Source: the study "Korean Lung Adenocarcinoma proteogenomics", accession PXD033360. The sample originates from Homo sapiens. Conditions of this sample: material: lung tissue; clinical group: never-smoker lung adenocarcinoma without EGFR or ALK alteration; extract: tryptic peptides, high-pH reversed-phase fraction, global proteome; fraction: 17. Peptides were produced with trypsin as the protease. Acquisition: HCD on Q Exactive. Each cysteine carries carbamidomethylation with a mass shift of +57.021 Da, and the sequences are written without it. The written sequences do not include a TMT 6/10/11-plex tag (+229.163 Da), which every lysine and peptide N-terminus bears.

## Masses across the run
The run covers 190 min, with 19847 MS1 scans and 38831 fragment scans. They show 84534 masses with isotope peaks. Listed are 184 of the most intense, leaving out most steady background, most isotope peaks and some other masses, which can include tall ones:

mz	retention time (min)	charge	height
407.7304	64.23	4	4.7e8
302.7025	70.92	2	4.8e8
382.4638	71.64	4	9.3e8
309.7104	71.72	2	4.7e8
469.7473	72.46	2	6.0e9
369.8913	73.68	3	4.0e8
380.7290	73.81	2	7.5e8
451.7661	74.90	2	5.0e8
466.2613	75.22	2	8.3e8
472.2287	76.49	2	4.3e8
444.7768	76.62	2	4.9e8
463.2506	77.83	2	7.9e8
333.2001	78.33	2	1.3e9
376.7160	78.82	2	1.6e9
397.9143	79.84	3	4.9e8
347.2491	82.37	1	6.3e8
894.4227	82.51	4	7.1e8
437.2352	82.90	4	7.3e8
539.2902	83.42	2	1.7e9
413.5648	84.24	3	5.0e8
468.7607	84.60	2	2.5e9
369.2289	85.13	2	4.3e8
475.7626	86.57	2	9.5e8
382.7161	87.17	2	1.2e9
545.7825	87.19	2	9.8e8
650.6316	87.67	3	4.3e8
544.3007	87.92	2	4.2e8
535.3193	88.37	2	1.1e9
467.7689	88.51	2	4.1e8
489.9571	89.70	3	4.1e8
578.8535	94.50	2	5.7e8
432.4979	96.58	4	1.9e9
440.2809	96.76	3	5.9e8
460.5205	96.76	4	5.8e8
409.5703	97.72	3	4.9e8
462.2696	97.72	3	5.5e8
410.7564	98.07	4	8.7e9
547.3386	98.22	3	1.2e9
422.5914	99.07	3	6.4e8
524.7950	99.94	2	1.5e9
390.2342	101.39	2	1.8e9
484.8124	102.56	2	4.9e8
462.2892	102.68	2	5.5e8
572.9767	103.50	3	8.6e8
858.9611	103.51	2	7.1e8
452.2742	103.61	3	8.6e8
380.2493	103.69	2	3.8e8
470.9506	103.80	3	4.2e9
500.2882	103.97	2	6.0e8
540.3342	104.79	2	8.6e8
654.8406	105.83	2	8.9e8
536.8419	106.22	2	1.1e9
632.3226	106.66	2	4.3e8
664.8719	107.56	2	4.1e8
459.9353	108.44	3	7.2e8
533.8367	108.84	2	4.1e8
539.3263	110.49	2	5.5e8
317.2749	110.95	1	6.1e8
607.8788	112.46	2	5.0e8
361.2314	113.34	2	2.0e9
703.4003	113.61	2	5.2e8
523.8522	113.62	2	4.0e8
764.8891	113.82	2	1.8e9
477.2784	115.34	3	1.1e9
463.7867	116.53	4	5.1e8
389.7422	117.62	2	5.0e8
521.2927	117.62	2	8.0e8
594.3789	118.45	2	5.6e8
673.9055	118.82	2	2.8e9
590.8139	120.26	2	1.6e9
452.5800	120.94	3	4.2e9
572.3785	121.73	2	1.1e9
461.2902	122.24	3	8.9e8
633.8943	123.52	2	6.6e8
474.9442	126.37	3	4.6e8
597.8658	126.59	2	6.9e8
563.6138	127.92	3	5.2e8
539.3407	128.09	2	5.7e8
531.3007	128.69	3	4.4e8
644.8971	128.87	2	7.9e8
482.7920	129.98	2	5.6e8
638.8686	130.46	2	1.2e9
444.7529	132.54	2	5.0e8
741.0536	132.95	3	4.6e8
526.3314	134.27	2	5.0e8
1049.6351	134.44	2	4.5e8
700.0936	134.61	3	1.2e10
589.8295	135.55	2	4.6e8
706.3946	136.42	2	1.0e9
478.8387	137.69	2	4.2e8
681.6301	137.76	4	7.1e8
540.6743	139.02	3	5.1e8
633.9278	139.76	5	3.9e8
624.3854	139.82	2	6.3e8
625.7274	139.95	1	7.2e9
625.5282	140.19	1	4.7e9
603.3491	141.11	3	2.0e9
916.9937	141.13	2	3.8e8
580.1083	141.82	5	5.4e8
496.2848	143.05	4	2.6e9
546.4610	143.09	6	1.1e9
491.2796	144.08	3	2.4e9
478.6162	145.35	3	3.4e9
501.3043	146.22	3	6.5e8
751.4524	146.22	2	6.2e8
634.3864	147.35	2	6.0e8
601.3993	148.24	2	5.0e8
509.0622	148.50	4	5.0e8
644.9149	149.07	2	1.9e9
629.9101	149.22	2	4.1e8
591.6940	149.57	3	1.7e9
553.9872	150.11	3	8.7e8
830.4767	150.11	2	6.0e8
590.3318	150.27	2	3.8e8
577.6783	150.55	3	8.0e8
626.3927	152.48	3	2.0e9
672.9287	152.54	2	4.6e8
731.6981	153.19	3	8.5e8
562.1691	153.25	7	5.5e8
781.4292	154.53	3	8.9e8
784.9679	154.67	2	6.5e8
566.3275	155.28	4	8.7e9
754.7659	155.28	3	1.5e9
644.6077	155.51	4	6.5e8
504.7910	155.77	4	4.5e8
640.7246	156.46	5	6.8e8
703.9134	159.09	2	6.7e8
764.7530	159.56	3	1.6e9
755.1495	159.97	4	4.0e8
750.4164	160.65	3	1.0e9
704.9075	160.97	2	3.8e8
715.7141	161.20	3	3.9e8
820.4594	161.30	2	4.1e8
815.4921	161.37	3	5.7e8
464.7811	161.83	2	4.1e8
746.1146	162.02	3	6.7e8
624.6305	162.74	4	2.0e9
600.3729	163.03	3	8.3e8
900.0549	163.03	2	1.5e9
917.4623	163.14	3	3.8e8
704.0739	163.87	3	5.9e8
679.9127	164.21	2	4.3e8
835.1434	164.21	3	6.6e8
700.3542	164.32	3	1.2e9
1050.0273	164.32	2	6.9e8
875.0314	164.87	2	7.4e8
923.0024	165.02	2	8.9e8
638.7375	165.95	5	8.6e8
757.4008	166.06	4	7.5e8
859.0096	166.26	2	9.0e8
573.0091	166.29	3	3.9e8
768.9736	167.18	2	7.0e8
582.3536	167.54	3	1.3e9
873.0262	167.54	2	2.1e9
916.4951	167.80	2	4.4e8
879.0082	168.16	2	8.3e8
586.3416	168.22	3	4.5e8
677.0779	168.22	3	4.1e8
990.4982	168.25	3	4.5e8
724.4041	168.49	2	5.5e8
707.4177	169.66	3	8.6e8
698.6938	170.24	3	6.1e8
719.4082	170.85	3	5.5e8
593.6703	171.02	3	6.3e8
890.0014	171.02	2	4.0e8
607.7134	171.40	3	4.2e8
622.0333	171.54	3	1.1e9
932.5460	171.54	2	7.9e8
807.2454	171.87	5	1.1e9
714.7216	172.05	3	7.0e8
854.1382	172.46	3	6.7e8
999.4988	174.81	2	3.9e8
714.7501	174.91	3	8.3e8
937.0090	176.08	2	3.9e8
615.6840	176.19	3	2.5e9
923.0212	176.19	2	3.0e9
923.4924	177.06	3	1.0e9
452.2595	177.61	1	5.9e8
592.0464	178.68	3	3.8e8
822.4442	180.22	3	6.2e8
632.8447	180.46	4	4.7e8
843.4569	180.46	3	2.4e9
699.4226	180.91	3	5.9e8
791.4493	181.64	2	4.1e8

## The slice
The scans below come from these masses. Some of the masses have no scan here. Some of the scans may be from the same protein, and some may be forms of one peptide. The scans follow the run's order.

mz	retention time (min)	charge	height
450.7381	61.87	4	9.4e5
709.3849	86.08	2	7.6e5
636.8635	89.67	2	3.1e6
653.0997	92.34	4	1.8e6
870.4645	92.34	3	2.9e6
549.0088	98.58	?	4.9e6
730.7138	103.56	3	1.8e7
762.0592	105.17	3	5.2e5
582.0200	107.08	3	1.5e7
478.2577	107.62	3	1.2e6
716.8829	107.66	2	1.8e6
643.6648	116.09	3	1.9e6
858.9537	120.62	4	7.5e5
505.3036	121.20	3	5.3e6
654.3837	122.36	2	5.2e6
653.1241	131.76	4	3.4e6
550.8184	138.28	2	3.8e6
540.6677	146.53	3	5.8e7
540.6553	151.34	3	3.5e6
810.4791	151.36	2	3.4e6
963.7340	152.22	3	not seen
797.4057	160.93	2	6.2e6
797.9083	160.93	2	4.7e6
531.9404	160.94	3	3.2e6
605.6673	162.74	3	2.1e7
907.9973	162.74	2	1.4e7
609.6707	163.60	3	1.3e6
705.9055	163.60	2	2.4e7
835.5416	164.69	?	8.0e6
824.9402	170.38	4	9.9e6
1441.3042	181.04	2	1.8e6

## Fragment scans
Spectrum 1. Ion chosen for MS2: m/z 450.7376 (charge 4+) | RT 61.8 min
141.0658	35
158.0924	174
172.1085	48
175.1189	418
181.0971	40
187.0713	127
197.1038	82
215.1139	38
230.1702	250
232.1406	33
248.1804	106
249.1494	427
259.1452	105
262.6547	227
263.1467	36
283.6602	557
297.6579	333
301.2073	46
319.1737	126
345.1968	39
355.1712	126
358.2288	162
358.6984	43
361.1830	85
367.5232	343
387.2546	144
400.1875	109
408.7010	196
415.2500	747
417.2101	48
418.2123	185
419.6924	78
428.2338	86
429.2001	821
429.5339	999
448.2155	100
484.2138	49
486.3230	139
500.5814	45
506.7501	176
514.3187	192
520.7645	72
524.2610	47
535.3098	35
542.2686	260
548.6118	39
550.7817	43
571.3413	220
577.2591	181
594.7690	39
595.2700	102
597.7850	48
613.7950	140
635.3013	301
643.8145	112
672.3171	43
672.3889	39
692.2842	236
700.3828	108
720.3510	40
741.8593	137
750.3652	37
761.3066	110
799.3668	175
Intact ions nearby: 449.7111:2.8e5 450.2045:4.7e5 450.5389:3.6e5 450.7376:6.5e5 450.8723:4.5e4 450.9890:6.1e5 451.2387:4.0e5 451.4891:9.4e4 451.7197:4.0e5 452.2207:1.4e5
Best match: AGGVGEAGRP(ox)GERGER
Certainty: 70%
Source protein: Collagen alpha-1(VII) chain (COL7A1, Q02388), if the peptide is right
Ions assigned:
y1-NH3	158.0924
y1	175.1189
y3(2+)	181.0971
internal GE	187.0713
intact tag	230.1702
y4(2+)	259.1452
b1	301.2073
b2	358.2288
y3	361.1830
y10(3+)	367.5232
a3	387.2546
y7-NH3(2+)	400.1875
y7(2+)	408.7010
b3	415.2500
a4	486.3230
y15(3+)	500.5814
y9-NH3(2+)	506.7501
b4	514.3187
y10-NH3(2+)	542.2686
y10(2+)	550.7817
b5	571.3413
y12-NH3(2+)	635.3013
y12(2+)	643.8145
a6	672.3889
b6	700.3828
y15-NH3(2+)	741.8593
y15(2+)	750.3652
y7-NH3	799.3668

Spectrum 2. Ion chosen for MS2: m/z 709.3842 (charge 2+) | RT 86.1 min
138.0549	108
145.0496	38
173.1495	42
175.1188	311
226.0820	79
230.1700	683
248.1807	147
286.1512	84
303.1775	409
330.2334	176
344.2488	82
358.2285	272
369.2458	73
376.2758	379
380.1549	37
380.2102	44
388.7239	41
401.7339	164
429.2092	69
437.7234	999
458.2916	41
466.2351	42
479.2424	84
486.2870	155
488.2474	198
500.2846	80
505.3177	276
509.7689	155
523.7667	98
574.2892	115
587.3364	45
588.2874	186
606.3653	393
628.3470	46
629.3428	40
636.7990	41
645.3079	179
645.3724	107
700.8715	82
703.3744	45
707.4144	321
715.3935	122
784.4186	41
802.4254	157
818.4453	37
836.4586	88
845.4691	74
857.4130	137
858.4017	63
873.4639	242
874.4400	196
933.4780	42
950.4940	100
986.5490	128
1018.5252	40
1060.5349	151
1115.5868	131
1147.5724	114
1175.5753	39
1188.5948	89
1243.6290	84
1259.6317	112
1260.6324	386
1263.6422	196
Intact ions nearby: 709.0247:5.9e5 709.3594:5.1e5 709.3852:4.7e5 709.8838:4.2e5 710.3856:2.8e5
Best match: QQTQSALEQR
Certainty: 99%
Source protein: C2 domain-containing protein 5 (C2CD5, Q86YS7)
Ions assigned:
y1	175.1188
intact tag	230.1700
y2-NH3	286.1512
y2	303.1775
a1	330.2334
b1	358.2285
a2	458.2916
b2	486.2870
b3	587.3364
parent-NH3(2+)	700.8715
y6	703.3744
b4	715.3935
b5-H2O	784.4186
b5	802.4254
a6	845.4691
b6	873.4639
b7	986.5490
y9	1060.5349
b8	1115.5868
Looks chimeric with: RMQNDTAENETTEK (3+, m/z 709.03): y1 376.2758, y2 505.3177, y3 606.3653, b3 645.3724, y4 707.4144, y5 836.4586, b5 874.4400, y6 950.4940

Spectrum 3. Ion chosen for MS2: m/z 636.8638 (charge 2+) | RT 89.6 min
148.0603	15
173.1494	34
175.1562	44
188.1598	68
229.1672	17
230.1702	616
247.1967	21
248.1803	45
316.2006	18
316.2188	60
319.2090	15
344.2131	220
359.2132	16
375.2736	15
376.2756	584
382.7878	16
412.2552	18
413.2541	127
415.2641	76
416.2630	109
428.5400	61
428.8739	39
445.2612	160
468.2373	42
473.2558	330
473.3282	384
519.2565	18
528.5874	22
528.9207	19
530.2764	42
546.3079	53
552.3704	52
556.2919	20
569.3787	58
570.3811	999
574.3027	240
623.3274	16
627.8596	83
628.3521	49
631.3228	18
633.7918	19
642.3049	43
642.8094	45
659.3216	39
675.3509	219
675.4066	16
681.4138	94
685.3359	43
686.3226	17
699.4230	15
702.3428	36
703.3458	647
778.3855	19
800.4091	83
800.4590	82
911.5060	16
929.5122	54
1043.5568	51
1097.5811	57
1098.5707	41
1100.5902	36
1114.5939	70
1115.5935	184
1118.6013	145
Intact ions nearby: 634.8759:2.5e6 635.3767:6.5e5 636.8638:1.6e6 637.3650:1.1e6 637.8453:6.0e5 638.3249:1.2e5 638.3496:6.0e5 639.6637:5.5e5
Best match: NETEPPK
Certainty: 99%
Source protein: Ribosome quality control complex subunit NEMF (NEMF, O60524)
Ions assigned:
intact tag	230.1702
a1	316.2188
b1	344.2131
y1	376.2756
a2	445.2612
b2	473.2558
y2	473.3282
a3	546.3079
y3-H2O	552.3704
b3-H2O	556.2919
y3	570.3811
b3	574.3027
parent-H2O(2+)	627.8596
parent-NH3(2+)	628.3521
a4	675.3509
y4-H2O	681.4138
b4-H2O	685.3359
b4-NH3	686.3226
y4	699.4230
b4	703.3458
y6-H2O	911.5060
y6	929.5122

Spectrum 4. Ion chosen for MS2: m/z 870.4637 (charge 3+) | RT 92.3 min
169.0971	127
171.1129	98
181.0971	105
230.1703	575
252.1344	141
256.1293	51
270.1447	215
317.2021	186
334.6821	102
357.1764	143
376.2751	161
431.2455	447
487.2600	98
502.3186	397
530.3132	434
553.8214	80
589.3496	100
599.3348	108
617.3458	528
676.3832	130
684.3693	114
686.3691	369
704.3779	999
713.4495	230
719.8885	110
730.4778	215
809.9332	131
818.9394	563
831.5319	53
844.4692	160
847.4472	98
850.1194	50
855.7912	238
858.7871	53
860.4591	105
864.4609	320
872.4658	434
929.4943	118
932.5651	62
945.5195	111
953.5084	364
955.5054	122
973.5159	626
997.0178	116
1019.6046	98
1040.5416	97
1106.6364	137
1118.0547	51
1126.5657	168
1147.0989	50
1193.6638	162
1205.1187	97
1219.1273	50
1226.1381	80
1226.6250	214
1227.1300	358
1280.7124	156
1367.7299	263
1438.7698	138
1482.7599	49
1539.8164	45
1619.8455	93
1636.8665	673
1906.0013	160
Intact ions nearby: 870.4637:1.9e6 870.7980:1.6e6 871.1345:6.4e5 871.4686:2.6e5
Best match: SNVSSPATPTASSSSSTTPTRK
Certainty: 99%
Source protein: TP53-binding protein 1 (TP53BP1, Q12888)
Ions assigned:
internal PA	169.0971
intact tag	230.1703
internal PAT-H2O	252.1344
internal SPA	256.1293
internal PAT	270.1447
b1	317.2021
internal SPAT	357.1764
y1	376.2751
b2	431.2455
a3	502.3186
b3	530.3132
y8(2+)	553.8214
a4	589.3496
b4-H2O	599.3348
b4	617.3458
a5	676.3832
y11(2+)	684.3693
b5-H2O	686.3691
b5	704.3779
y4-NH3	713.4495
y12(2+)	719.8885
y4	730.4778
y14-H2O(2+)	809.9332
y14(2+)	818.9394
y5	831.5319
a7	844.4692
y15-H2O(2+)	860.4591
parent-H2O(3+)	864.4609
b7	872.4658
y6	932.5651
a8	945.5195
y17(2+)	953.5084
b8-H2O	955.5054
b8	973.5159
y18(2+)	997.0178
y7	1019.6046
y19(2+)	1040.5416
y8	1106.6364
y21(2+)	1147.0989
y9	1193.6638
y11	1367.7299
y12	1438.7698
y13	1539.8164
y14-NH3	1619.8455
y14	1636.8665
y17	1906.0013

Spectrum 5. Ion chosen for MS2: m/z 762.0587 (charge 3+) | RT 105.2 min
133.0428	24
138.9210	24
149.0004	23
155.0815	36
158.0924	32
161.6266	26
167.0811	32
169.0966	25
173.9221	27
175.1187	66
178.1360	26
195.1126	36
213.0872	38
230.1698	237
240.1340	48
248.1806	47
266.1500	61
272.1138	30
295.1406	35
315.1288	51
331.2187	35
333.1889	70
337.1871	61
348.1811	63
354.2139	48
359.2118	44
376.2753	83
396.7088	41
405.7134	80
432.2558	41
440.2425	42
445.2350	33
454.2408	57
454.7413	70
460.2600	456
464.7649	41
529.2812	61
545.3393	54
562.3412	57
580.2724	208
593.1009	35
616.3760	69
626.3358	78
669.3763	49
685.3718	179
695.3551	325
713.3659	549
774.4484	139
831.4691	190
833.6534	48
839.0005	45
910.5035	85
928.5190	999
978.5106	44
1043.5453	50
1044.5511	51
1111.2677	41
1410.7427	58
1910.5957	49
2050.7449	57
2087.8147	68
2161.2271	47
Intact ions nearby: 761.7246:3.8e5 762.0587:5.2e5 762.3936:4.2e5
Best match: EM(ox)SPSPPAAQDPGGTALVSAR
Certainty: 90%
Source protein: Centrosomal protein of 170 kDa protein B (CEP170B, Q9Y4F5)
Ions assigned:
y1-NH3	158.0924
y1	175.1187
intact tag	230.1698
internal PAA	240.1340
internal PPA	266.1500
internal AQD	315.1288
a1	331.2187
y3	333.1889
internal PPAA	337.1871
b1	359.2118
y4	432.2558
y10(2+)	464.7649
b3-CH4SO	529.2812
y5	545.3393
internal PPAAQD	580.2724
y6	616.3760
b4-CH4SO	626.3358
b5-CH4SO	713.3659
y8	774.4484
y9	831.4691
y10-H2O	910.5035
y10	928.5190
b8-CH4SO	978.5106
y11	1043.5453
y11 isotope	1044.5511
y15	1410.7427

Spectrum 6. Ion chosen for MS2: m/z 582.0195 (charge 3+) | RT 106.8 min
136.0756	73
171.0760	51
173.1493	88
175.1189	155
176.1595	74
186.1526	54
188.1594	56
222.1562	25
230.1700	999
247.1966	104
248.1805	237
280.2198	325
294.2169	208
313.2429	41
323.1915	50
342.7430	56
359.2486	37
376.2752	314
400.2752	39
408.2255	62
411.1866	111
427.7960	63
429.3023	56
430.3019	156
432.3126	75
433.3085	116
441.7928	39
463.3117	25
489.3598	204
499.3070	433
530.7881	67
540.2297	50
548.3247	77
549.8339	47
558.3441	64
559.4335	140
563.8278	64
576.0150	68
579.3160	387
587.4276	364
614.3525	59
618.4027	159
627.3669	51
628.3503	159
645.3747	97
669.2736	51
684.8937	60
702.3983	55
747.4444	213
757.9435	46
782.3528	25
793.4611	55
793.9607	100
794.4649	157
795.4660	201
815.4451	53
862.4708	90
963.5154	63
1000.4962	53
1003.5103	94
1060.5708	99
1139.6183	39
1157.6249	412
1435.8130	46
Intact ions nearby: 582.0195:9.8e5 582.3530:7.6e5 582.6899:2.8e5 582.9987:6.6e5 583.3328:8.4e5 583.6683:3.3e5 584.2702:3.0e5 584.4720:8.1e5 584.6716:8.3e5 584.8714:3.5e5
Best match: KPPTDEELK
Certainty: 99%
Source protein: Protein DEK (DEK, P35659)
Ions assigned:
intact tag	230.1700
b1(2+)	294.2169
b2(2+)	342.7430
y1-NH3	359.2486
y1	376.2752
internal PPTD	411.1866
b4(2+)	441.7928
y2	489.3598
b5(2+)	499.3070
y7(2+)	530.7881
internal PPTDE	540.2297
a1	559.4335
b6(2+)	563.8278
parent-H2O(3+)	576.0150
y8(2+)	579.3160
b1	587.4276
y3	618.4027
b7(2+)	628.3503
internal PPTDEE	669.2736
b8(2+)	684.8937
y4	747.4444
y5	862.4708
y6	963.5154
y7	1060.5708
y8-H2O	1139.6183
y8	1157.6249

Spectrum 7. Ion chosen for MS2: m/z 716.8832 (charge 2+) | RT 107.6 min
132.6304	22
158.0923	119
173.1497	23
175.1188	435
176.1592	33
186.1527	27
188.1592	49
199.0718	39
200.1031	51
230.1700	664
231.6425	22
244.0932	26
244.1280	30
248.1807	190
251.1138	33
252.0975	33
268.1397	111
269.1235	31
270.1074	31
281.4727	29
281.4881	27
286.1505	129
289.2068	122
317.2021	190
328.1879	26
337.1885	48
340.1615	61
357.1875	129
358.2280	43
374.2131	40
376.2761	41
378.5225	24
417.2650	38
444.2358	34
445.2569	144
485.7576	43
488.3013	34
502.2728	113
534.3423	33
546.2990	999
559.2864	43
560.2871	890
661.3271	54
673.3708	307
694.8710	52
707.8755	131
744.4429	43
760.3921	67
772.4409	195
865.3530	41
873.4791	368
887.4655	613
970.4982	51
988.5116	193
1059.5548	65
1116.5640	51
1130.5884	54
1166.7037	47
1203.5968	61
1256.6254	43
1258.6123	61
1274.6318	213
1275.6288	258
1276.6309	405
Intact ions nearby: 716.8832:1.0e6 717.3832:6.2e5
Best match: SQDLVDTAAQR
Certainty: 99%
Source protein: Collagen alpha-1(VII) chain (COL7A1, Q02388)
Ions assigned:
y1-NH3	158.0923
y1	175.1188
internal AQ	200.1031
intact tag	230.1700
internal QD	244.0932
internal TAA	244.1280
y2-NH3	286.1505
a1	289.2068
b1	317.2021
internal DLV	328.1879
y3-NH3	357.1875
y3	374.2131
a2	417.2650
b2	445.2569
y5	546.2990
b3	560.2871
y6	661.3271
b4	673.3708
parent-H2O(2+)	707.8755
a5	744.4429
y7	760.3921
b5	772.4409
y8	873.4791
b6	887.4655
b7-H2O	970.4982
b7	988.5116
b8	1059.5548
y10	1116.5640
b9	1130.5884

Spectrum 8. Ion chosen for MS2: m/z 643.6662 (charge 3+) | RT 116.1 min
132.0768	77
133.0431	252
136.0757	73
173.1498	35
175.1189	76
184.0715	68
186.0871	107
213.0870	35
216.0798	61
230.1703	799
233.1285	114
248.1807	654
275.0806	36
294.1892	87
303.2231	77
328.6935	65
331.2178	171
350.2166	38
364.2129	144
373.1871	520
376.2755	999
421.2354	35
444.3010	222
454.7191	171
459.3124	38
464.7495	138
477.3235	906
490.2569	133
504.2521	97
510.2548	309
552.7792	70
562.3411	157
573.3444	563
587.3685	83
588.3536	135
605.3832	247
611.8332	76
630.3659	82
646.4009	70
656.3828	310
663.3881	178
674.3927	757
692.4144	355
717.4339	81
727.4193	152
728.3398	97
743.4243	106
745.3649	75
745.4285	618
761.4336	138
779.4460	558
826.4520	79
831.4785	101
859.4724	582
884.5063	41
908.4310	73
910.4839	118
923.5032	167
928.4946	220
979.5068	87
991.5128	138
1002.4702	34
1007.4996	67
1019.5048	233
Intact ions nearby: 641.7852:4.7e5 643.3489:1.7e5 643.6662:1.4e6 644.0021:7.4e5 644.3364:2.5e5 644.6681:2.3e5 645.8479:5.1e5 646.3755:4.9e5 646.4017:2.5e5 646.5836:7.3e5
Best match: TLETANCMSSQTK
Certainty: 99%
Source protein: Carnitine O-palmitoyltransferase 1, liver isoform (CPT1A, P50416)
Ions assigned:
C(cam) immonium	133.0431
internal AN	186.0871
intact tag	230.1703
internal NC	275.0806
y3-H2O(2+)	294.1892
a1	303.2231
b1	331.2178
y1	376.2755
b2	444.3010
y2-H2O	459.3124
y2	477.3235
b3	573.3444
y3-H2O	587.3685
y3-NH3	588.3536
y3	605.3832
a4	646.4009
b4-H2O	656.3828
b4	674.3927
y4	692.4144
a5	717.4339
b5-H2O	727.4193
b5	745.4285
y5-H2O	761.4336
y5	779.4460
a6	831.4785
b6	859.4724
y6	910.4839
a7	991.5128
b7-NH3	1002.4702
b7	1019.5048

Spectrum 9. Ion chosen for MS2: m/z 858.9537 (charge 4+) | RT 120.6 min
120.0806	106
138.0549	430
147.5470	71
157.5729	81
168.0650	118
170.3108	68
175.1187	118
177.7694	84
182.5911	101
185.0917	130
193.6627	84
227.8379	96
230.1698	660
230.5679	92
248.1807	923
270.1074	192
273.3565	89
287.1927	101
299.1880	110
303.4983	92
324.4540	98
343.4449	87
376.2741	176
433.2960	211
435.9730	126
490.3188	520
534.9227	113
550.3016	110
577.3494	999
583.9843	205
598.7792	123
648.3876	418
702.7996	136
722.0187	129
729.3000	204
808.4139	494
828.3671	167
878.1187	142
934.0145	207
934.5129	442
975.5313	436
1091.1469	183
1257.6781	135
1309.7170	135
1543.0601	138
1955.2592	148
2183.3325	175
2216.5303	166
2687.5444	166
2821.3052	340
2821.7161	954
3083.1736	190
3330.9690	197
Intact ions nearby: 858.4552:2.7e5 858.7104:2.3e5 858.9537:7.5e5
Best match: none found

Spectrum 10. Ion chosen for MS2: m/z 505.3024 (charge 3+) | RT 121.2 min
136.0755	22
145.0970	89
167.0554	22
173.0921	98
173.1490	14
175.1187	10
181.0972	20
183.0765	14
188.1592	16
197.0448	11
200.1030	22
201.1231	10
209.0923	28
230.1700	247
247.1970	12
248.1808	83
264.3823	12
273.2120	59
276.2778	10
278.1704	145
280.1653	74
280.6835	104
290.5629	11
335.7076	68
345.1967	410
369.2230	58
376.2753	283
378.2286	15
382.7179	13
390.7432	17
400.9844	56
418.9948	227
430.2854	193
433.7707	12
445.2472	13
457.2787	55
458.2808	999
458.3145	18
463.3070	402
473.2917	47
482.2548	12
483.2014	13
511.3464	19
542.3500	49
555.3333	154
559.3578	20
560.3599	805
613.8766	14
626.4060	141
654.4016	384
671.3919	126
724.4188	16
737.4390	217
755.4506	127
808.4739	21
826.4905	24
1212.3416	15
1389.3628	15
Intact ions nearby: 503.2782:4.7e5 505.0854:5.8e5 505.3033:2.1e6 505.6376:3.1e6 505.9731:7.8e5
Best match: DIPVTAQPSK
Certainty: 99%
Source protein: TP53-binding protein 1 (TP53BP1, Q12888)
Ions assigned:
internal TA-CO	145.0970
internal TA	173.0921
internal AQ	200.1030
internal VT	201.1231
intact tag	230.1700
y3(2+)	280.6835
y4-H2O(2+)	335.7076
b1	345.1967
y1	376.2753
a2	430.2854
b2	458.2808
y2	463.3070
y3-H2O	542.3500
b3	555.3333
y3	560.3599
a4	626.4060
b4	654.4016
y4-NH3	671.3919
b5-H2O	737.4390
b5	755.4506
b6-H2O	808.4739
b6	826.4905

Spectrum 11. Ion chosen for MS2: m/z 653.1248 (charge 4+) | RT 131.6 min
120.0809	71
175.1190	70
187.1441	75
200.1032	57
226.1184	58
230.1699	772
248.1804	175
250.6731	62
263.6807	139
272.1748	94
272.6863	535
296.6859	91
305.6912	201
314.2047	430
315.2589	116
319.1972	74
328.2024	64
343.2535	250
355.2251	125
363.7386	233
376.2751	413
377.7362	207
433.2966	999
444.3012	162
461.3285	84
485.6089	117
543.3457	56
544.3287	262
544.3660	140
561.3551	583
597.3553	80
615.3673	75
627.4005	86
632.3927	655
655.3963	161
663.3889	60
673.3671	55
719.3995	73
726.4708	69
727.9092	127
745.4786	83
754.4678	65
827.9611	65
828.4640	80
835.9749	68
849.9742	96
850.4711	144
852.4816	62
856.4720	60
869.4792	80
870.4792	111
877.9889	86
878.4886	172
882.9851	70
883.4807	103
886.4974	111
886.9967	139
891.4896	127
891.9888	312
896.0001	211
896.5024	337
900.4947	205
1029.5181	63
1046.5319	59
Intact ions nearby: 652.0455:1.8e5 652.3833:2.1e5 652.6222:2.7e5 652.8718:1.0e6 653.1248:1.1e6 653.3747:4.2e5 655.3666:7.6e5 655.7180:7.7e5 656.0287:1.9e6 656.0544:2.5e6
Best match: LTM(ox)QVSSLQREPFTIAQGK with an M+1 precursor
Certainty: 90%
Source protein: Protein DEK (DEK, P35659)
Ions assigned:
F immonium	120.0809
intact tag	230.1699
a1	315.2589
b1	343.2535
y1	376.2751
y2	433.2966
b2	444.3012
y3-H2O	543.3457
y3-NH3	544.3287
y3	561.3551
y4-NH3	615.3673
y4	632.3927
b4-CH4SO	655.3963
b4	719.3995
y5	745.4786
b5-CH4SO	754.4678
y13(2+)	852.4816
y14-H2O(2+)	886.9967
y14(2+)	896.0001
y14(2+) isotope	896.5024

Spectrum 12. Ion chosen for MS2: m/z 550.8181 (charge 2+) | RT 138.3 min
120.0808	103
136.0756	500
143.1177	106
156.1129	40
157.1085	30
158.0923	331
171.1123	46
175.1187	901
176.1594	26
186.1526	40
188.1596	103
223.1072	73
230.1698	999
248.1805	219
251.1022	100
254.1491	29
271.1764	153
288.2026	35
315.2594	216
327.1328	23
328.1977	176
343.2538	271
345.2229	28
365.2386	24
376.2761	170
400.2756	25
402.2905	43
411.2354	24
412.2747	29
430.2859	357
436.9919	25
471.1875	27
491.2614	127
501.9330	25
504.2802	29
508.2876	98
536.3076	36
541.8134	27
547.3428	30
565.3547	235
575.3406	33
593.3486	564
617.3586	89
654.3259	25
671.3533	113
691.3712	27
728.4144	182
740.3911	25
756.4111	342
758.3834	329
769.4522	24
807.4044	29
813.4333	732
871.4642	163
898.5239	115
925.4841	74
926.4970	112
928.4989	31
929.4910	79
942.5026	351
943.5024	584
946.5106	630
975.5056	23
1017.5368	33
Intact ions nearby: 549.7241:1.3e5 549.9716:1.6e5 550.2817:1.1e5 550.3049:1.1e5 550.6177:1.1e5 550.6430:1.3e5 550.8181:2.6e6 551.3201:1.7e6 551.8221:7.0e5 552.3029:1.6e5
Best match: LSYYGLR
Certainty: 99%
Source protein: DNA topoisomerase 2-beta (TOP2B, Q02880)
Ions assigned:
Y immonium	136.0756
internal GL-CO	143.1177
y1-H2O	157.1085
y1-NH3	158.0923
internal GL	171.1123
y1	175.1187
internal SY-CO	223.1072
intact tag	230.1698
internal SY	251.1022
y2-NH3	271.1764
y2	288.2026
a1	315.2594
internal YY	327.1328
y3-NH3	328.1977
b1	343.2538
y3	345.2229
a2	402.2905
b2-H2O	412.2747
b2	430.2859
internal SYYG	471.1875
y4-NH3	491.2614
y4	508.2876
parent-H2O(2+)	541.8134
a3	565.3547
b3-H2O	575.3406
b3	593.3486
y5-NH3	654.3259
y5	671.3533
a4	728.4144
b4	756.4111
y6	758.3834
b5	813.4333

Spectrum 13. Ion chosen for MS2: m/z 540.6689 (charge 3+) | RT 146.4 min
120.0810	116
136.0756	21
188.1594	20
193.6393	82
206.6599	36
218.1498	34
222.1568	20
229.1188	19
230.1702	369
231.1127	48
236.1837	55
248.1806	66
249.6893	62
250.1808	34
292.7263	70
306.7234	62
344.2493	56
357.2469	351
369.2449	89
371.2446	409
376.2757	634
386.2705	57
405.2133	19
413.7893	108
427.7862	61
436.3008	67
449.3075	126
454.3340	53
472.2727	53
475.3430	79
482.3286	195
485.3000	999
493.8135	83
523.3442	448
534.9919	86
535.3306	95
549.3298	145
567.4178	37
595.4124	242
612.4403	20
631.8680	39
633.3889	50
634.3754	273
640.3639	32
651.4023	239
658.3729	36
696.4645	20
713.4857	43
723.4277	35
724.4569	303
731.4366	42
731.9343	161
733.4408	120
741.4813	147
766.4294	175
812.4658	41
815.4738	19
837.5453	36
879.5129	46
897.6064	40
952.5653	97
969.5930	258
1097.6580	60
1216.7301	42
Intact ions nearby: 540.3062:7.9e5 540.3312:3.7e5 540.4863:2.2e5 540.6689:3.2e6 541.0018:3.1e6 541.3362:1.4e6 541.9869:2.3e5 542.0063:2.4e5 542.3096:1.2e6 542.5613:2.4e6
Best match: RILELDQFK
Certainty: 99%
Source protein: X-ray repair cross-complementing protein 6 (XRCC6, P12956)
Ions assigned:
F immonium	120.0810
b1(2+)	193.6393
internal LD	229.1188
intact tag	230.1702
b2(2+)	250.1808
b3(2+)	306.7234
b4(2+)	371.2446
y1	376.2757
b1	386.2705
b5(2+)	427.7862
b2-NH3	482.3286
b6(2+)	485.3000
y2	523.3442
parent-NH3(3+)	534.9919
parent-NH3(3+) isotope	535.3306
b7(2+)	549.3298
b3-NH3	595.4124
b3	612.4403
y3-H2O	633.3889
y3-NH3	634.3754
y3	651.4023
a4	713.4857
b4-NH3	724.4569
b4	741.4813
y4	766.4294
b5-NH3	837.5453
y5	879.5129
b6-NH3	952.5653
b6	969.5930
b7	1097.6580

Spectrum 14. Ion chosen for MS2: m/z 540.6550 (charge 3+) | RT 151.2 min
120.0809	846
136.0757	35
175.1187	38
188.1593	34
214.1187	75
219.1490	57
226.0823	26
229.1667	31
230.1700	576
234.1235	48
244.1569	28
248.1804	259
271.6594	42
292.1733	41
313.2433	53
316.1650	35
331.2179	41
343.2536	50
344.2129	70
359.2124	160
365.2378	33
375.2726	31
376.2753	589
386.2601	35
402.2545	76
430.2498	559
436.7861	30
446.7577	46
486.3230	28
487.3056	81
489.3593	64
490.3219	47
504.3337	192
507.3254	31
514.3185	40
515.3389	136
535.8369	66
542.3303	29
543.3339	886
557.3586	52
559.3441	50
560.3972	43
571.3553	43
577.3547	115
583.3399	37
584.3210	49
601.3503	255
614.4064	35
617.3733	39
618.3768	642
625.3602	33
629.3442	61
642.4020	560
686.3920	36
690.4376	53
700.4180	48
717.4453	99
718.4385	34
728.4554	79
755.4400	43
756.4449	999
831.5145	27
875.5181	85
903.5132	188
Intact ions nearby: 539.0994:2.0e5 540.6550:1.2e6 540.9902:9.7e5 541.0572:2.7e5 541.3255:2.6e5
Best match: EAIVNFVNQK
Certainty: 99%
Source protein: Gamma-parvin (PARVG, Q9HBI0)
Ions assigned:
F immonium	120.0809
internal VN	214.1187
intact tag	230.1700
y2-NH3(2+)	244.1569
a1	331.2179
b1	359.2124
y1	376.2753
a2	402.2545
b2	430.2498
y2-H2O	486.3230
y2-NH3	487.3056
y2	504.3337
a3	515.3389
b3	543.3339
y3-NH3	601.3503
a4	614.4064
y3	618.3768
b4	642.4020
y4-NH3	700.4180
y4	717.4453
b5	756.4449
a6	875.5181
b6	903.5132

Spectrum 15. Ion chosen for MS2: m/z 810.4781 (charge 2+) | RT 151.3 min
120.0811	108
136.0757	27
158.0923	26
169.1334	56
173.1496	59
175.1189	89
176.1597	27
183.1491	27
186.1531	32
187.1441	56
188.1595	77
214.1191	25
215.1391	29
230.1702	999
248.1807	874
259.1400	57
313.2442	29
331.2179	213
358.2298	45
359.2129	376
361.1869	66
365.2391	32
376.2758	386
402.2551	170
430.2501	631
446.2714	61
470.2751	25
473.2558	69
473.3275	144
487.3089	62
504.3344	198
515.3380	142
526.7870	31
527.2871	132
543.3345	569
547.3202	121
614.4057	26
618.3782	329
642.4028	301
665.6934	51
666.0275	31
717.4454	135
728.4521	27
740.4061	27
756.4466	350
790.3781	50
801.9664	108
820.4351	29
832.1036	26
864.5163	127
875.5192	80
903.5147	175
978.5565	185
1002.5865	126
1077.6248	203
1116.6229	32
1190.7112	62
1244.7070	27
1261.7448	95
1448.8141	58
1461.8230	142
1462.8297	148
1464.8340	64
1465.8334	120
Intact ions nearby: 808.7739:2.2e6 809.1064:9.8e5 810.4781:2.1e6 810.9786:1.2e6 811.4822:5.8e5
The same neutral mass as scan 14, in a different charge state and at about the same time. Recurring here: that scan's b3, b4, b5, b6, y1, y2, y3 and y4.
Best match: EAIVNFVNQK
Certainty: 99%
Source protein: Gamma-parvin (PARVG, Q9HBI0)
Ions assigned:
F immonium	120.0811
internal VN	214.1191
intact tag	230.1702
a1	331.2179
b1	359.2129
internal VNF	361.1869
y1	376.2758
a2	402.2551
b2	430.2501
y2-NH3	487.3089
y2	504.3344
a3	515.3380
b3	543.3345
a4	614.4057
y3	618.3782
b4	642.4028
y4	717.4454
a5	728.4521
b5	756.4466
parent-NH3(2+)	801.9664
y5	864.5163
a6	875.5192
b6	903.5147
y6	978.5565
b7	1002.5865
y7	1077.6248
b8	1116.6229
y8	1190.7112
y9	1261.7448

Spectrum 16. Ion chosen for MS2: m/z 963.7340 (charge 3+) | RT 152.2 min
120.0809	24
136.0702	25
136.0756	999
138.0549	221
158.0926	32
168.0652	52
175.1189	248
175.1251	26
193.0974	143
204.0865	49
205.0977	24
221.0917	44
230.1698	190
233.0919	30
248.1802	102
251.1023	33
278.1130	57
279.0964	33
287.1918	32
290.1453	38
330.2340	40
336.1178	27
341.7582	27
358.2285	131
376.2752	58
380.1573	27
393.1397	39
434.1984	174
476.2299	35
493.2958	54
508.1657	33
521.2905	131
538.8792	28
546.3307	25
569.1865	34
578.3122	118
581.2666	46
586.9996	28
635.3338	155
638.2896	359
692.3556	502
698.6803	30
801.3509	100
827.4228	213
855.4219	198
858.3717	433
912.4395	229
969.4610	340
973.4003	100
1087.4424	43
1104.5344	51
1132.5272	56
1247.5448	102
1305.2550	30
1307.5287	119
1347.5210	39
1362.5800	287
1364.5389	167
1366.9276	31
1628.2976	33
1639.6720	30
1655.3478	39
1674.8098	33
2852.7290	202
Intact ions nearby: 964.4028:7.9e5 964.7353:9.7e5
Best match: GAYGGGYGGYDDYGGYNDGYGFGSDR
Certainty: 99%
Source protein: Heterogeneous nuclear ribonucleoprotein H2 (HNRNPH2, P55795)
Ions assigned:
F immonium	120.0809
Y immonium	136.0756
y1-NH3	158.0926
y1	175.1189
internal YG-CO	193.0974
internal GF	205.0977
internal YG	221.0917
intact tag	230.1698
internal YD-CO	251.1023
internal YN	278.1130
internal YD	279.0964
b1	287.1918
y2	290.1453
a2	330.2340
internal GYD	336.1178
b2	358.2285
internal YND	393.1397
y4	434.1984
a3	493.2958
b3	521.2905
b4	578.3122
y5	581.2666
b5	635.3338
y6	638.2896
b6	692.3556
y7	801.3509
a7	827.4228
b7	855.4219
y8	858.3717
b8	912.4395
b9	969.4610
y9	973.4003
y10	1087.4424
a10	1104.5344
b10	1132.5272
b11	1247.5448
y12	1307.5287
y13-NH3	1347.5210
b12	1362.5800
y13	1364.5389
b15	1639.6720

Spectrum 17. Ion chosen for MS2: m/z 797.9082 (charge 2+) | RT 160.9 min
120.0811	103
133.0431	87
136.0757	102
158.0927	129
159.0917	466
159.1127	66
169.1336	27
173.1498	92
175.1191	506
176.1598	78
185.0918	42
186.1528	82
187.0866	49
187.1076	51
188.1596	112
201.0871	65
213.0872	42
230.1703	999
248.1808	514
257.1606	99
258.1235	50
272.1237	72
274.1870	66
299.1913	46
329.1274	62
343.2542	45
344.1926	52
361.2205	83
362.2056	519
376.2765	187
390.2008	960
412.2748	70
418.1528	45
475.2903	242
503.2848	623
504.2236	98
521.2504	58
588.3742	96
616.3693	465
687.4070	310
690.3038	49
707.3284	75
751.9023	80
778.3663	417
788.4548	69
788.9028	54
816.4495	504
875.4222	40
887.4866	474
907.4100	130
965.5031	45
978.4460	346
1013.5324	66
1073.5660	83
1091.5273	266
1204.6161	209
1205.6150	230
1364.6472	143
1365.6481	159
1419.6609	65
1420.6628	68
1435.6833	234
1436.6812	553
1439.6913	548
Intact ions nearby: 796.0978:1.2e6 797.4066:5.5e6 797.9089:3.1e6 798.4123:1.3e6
Best match: CLIAEAWCSVR with an M+1 precursor
Certainty: 99%
Source protein: V-type proton ATPase 116 kDa subunit a 3 (TCIRG1, Q13488)
Ions assigned:
C(cam) immonium	133.0431
y1-NH3	158.0927
W immonium	159.0917
internal SV-CO	159.1127
y1	175.1191
internal SV	187.1076
internal AE	201.0871
intact tag	230.1703
y2-NH3	257.1606
internal AW	258.1235
internal AEA	272.1237
y2	274.1870
y3-NH3	344.1926
y3	361.2205
a1	362.2056
b1	390.2008
internal AWC	418.1528
a2	475.2903
b2	503.2848
y4-NH3	504.2236
y4	521.2504
a3	588.3742
b3	616.3693
b4	687.4070
y5-NH3	690.3038
y5	707.3284
y6	778.3663
a5	788.4548
b5	816.4495
b6	887.4866
y7	907.4100
y8	978.4460
b7	1073.5660
y9	1091.5273
y10	1204.6161
y10 isotope	1205.6150

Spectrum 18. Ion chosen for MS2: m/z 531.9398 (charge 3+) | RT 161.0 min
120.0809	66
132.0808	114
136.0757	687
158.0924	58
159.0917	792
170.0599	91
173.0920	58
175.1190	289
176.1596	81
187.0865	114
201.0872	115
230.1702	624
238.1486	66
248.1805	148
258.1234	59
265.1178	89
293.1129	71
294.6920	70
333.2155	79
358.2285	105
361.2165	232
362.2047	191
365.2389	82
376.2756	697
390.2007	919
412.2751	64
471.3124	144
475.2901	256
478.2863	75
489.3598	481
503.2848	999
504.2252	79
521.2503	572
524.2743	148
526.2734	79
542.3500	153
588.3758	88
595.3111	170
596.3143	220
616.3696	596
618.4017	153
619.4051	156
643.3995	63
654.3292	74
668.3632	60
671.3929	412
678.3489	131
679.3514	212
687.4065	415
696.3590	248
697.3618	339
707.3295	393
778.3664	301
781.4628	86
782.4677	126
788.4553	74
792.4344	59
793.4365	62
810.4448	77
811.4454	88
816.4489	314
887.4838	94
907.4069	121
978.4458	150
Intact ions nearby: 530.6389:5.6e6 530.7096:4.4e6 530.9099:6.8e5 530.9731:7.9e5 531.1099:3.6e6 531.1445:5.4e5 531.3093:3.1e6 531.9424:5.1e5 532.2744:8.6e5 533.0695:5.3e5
Best match: CLIAEAWCSVR
Certainty: 99%
Source protein: V-type proton ATPase 116 kDa subunit a 3 (TCIRG1, Q13488)
Ions assigned:
y1-NH3	158.0924
W immonium	159.0917
internal AE-CO	173.0920
y1	175.1190
internal AE	201.0872
intact tag	230.1702
internal AW	258.1234
y3	361.2165
a1	362.2047
b1	390.2007
a2	475.2901
b2	503.2848
y4-NH3	504.2252
y4	521.2503
a3	588.3758
b3	616.3696
b4	687.4065
y5	707.3295
y6	778.3664
a5	788.4553
b5	816.4489
b6	887.4838
y7	907.4069
y8	978.4458

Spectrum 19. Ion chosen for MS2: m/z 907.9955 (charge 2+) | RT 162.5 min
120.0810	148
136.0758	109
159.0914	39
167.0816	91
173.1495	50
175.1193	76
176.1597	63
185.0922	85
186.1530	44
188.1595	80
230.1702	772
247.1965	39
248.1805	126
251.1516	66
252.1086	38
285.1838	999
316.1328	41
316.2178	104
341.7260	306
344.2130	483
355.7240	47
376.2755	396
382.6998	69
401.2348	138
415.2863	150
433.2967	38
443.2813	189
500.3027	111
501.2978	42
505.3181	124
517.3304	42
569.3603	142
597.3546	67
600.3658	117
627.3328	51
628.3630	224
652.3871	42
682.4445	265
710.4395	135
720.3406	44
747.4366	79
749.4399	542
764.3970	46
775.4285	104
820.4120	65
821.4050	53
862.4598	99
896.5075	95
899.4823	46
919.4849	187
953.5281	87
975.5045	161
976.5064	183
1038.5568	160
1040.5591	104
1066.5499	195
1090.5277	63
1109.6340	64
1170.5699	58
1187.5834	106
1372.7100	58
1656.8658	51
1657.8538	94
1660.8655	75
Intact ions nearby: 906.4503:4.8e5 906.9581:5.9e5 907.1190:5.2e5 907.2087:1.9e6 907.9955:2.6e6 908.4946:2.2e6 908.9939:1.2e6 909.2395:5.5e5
Best match: NVGQFSGFPFEK
Certainty: 99%
Source protein: Protein DEK (DEK, P35659)
Ions assigned:
F immonium	120.0810
intact tag	230.1702
a1	316.2178
b1	344.2130
y1	376.2755
a2	415.2863
b2	443.2813
b3	500.3027
y2	505.3181
a4	600.3658
b4	628.3630
y3	652.3871
a5	747.4366
y4	749.4399
b5	775.4285
b6	862.4598
y5	896.5075
parent-NH3(2+)	899.4823
b7	919.4849
y6	953.5281
a8	1038.5568
y7	1040.5591
b8	1066.5499
y10	1372.7100

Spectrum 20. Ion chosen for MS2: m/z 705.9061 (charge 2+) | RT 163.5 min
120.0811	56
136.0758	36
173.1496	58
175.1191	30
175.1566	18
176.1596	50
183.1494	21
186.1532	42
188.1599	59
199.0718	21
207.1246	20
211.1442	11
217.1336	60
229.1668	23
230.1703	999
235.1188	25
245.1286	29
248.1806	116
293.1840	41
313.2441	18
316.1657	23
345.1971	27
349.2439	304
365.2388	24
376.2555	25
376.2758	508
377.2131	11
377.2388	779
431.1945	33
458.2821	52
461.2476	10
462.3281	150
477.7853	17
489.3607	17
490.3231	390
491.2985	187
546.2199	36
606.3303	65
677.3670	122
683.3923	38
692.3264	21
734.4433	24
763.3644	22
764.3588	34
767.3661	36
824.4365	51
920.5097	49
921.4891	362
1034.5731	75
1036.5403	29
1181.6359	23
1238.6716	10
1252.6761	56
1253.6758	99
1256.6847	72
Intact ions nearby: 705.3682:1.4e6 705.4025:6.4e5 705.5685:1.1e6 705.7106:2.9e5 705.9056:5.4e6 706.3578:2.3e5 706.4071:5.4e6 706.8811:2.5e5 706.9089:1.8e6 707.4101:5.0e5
Best match: FLPFADDK
Certainty: 99%
Source protein: X-ray repair cross-complementing protein 6 (XRCC6, P12956)
Ions assigned:
F immonium	120.0811
internal LP-CO	183.1494
internal LP	211.1442
internal PF-CO	217.1336
intact tag	230.1703
internal PF	245.1286
internal PFA	316.1657
a1	349.2439
y1	376.2758
b1	377.2388
internal PFAD	431.1945
y6(2+)	461.2476
a2	462.3281
b2	490.3231
y2	491.2985
internal PFADD	546.2199
y3	606.3303
y4	677.3670
b4	734.4433
y5	824.4365
b6	920.5097
y6	921.4891
y7	1034.5731

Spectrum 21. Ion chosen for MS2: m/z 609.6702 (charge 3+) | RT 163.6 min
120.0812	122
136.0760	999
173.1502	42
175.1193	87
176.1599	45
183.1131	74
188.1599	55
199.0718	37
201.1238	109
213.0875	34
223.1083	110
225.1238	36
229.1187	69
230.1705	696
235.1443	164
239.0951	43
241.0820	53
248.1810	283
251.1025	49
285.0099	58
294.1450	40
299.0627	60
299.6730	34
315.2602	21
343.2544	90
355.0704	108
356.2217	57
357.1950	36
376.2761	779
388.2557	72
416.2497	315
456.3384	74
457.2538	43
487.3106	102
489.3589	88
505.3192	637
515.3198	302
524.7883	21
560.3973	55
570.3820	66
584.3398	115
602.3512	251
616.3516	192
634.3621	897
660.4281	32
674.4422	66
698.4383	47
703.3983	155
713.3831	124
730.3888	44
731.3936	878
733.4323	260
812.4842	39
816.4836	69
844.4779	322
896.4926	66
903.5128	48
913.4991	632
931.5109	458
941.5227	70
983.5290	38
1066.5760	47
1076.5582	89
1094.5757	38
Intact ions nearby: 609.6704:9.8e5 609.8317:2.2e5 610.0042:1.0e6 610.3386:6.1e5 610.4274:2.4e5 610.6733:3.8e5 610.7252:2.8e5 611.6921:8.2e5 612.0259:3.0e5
Best match: WVSELSYVEEK
Certainty: 99%
Source protein: Pericentriolar material 1 protein (PCM1, Q15154)
Ions assigned:
Y immonium	136.0760
internal LS-H2O	183.1131
internal LS	201.1238
internal SY-CO	223.1083
internal VE	229.1187
intact tag	230.1705
internal SY	251.1025
y1	376.2761
a1	388.2557
b1	416.2497
y2-H2O	487.3106
y2	505.3192
b2	515.3198
b3-H2O	584.3398
b3	602.3512
y3-H2O	616.3516
y3	634.3621
a4	703.3983
b4-H2O	713.3831
b4	731.3936
y4	733.4323
a5	816.4836
b5	844.4779
y5	896.4926
a6	903.5128
b6-H2O	913.4991
b6	931.5109
y6	983.5290
a7	1066.5760
b7-H2O	1076.5582
b7	1094.5757
Looks chimeric with: ILNQNELVNALK (3+, m/z 609.71): b2 456.3384, y2 489.3589, y3 560.3973, b3 570.3820, y4 674.4422, b4 698.4383, b5 812.4842, b6 941.5227

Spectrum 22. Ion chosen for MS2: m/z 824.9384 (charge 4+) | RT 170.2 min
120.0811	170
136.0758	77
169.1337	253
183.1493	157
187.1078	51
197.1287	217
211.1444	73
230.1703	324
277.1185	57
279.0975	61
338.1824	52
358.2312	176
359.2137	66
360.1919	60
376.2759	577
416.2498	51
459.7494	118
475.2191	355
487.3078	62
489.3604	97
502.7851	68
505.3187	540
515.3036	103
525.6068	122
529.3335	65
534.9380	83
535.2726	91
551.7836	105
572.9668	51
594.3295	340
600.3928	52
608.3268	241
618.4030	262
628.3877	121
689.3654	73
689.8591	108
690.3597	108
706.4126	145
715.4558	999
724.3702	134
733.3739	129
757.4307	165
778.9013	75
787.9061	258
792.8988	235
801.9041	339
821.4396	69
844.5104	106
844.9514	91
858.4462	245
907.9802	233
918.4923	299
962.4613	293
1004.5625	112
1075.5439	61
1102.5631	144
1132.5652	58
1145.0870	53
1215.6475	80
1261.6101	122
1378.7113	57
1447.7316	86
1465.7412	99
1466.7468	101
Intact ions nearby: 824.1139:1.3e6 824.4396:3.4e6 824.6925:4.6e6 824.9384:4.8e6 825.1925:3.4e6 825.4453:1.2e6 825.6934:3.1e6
Best match: EVGIEFM(ox)DLYSHLVPVYDVEPLEK with an M+1 precursor
Certainty: 70%
Other possibilities: EVGIEFMDLYSHLVP(ox)VYDVEPLEK with an M+1 precursor [15%]
Source protein: Pre-mRNA-processing-splicing factor 8 (PRPF8, Q6P2Q9)
Ions assigned under the best match:
F immonium	120.0811
Y immonium	136.0758
intact tag	230.1703
internal SHL	338.1824
y4(2+)	358.2312
b1	359.2137
internal PVY	360.1919
y1	376.2759
internal PVYD	475.2191
a3	487.3078
y2	505.3187
b3	515.3036
y3-H2O	600.3928
y3	618.4030
b4	628.3877
y4	715.4558
b5	757.4307
b8-CH4SO	1102.5631
b9-CH4SO	1215.6475
b10-CH4SO	1378.7113
b11-CH4SO	1465.7412
b11-CH4SO isotope	1466.7468

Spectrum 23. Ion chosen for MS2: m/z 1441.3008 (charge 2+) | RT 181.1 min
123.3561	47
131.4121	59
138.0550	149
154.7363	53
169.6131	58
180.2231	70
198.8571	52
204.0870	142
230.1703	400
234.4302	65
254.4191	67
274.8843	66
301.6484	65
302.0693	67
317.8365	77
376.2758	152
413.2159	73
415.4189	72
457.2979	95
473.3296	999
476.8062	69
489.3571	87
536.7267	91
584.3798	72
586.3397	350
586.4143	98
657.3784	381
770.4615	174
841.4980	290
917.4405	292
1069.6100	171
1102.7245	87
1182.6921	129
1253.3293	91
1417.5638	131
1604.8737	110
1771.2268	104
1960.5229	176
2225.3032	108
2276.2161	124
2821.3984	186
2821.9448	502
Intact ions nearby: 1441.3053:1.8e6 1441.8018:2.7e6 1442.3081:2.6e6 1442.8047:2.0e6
Best match: NLEALALDLMEPEQAVDLTLPK
Certainty: 90%
Source protein: X-ray repair cross-complementing protein 6 (XRCC6, P12956)
Ions assigned:
intact tag	230.1703
y1	376.2758
b2	457.2979
y2	473.3296
b3	586.3397
y3	586.4143
b4	657.3784
b5	770.4615
b6	841.4980
b8	1069.6100
b9	1182.6921

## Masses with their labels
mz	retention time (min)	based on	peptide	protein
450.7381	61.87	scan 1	AGGVGEAGRP(ox)GERGER (uncertain)	COL7A1, if the peptide is right
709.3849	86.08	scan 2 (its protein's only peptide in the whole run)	QQTQSALEQR	C2CD5 (rests on one peptide)
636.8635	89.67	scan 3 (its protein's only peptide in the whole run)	NETEPPK	NEMF (rests on one peptide)
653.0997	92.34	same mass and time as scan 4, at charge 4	SNVSSPATPTASSSSSTTPTRK	TP53BP1
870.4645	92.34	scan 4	SNVSSPATPTASSSSSTTPTRK	TP53BP1
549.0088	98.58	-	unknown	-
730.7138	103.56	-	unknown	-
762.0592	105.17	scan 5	EM(ox)SPSPPAAQDPGGTALVSAR	CEP170B
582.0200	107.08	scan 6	KPPTDEELK	DEK
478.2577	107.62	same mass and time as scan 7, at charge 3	SQDLVDTAAQR	COL7A1
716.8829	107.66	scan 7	SQDLVDTAAQR	COL7A1
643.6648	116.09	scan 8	TLETANCMSSQTK	CPT1A
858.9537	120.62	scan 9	unknown	-
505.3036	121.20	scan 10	DIPVTAQPSK	TP53BP1
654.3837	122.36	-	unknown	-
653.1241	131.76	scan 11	LTM(ox)QVSSLQREPFTIAQGK with an M+1 precursor	DEK
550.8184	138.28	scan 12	LSYYGLR	TOP2B
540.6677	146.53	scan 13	RILELDQFK	XRCC6
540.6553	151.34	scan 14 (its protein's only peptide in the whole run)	EAIVNFVNQK	PARVG (rests on one peptide)
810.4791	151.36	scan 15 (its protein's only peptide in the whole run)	EAIVNFVNQK	PARVG (rests on one peptide)
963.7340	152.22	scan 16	GAYGGGYGGYDDYGGYNDGYGFGSDR	HNRNPH2
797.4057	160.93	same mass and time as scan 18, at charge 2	CLIAEAWCSVR	TCIRG1
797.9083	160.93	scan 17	CLIAEAWCSVR with an M+1 precursor	TCIRG1
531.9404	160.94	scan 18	CLIAEAWCSVR	TCIRG1
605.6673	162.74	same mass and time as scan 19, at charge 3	NVGQFSGFPFEK	DEK
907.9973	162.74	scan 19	NVGQFSGFPFEK	DEK
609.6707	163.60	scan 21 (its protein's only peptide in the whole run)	WVSELSYVEEK	PCM1 (rests on one peptide)
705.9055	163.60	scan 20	FLPFADDK	XRCC6
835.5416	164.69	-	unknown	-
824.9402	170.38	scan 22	EVGIEFM(ox)DLYSHLVPVYDVEPLEK with an M+1 precursor (site uncertain)	PRPF8
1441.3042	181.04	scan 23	NLEALALDLMEPEQAVDLTLPK	XRCC6

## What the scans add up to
- Scans 4 and 10: 2 peptides of TP53-binding protein 1 (TP53BP1, Q12888). These scans cover residues 235-244 and 1631-1652 of its 1972 residues.
- Scans 6, 11 and 19: 3 peptides of Protein DEK (DEK, P35659). These scans cover residues 66-84, 126-137 and 318-326 of its 375 residues.
- Scans 13, 20 and 23: 3 peptides of X-ray repair cross-complementing protein 6 (XRCC6, P12956). These scans cover residues 115-123, 436-443 and 489-510 of its 609 residues.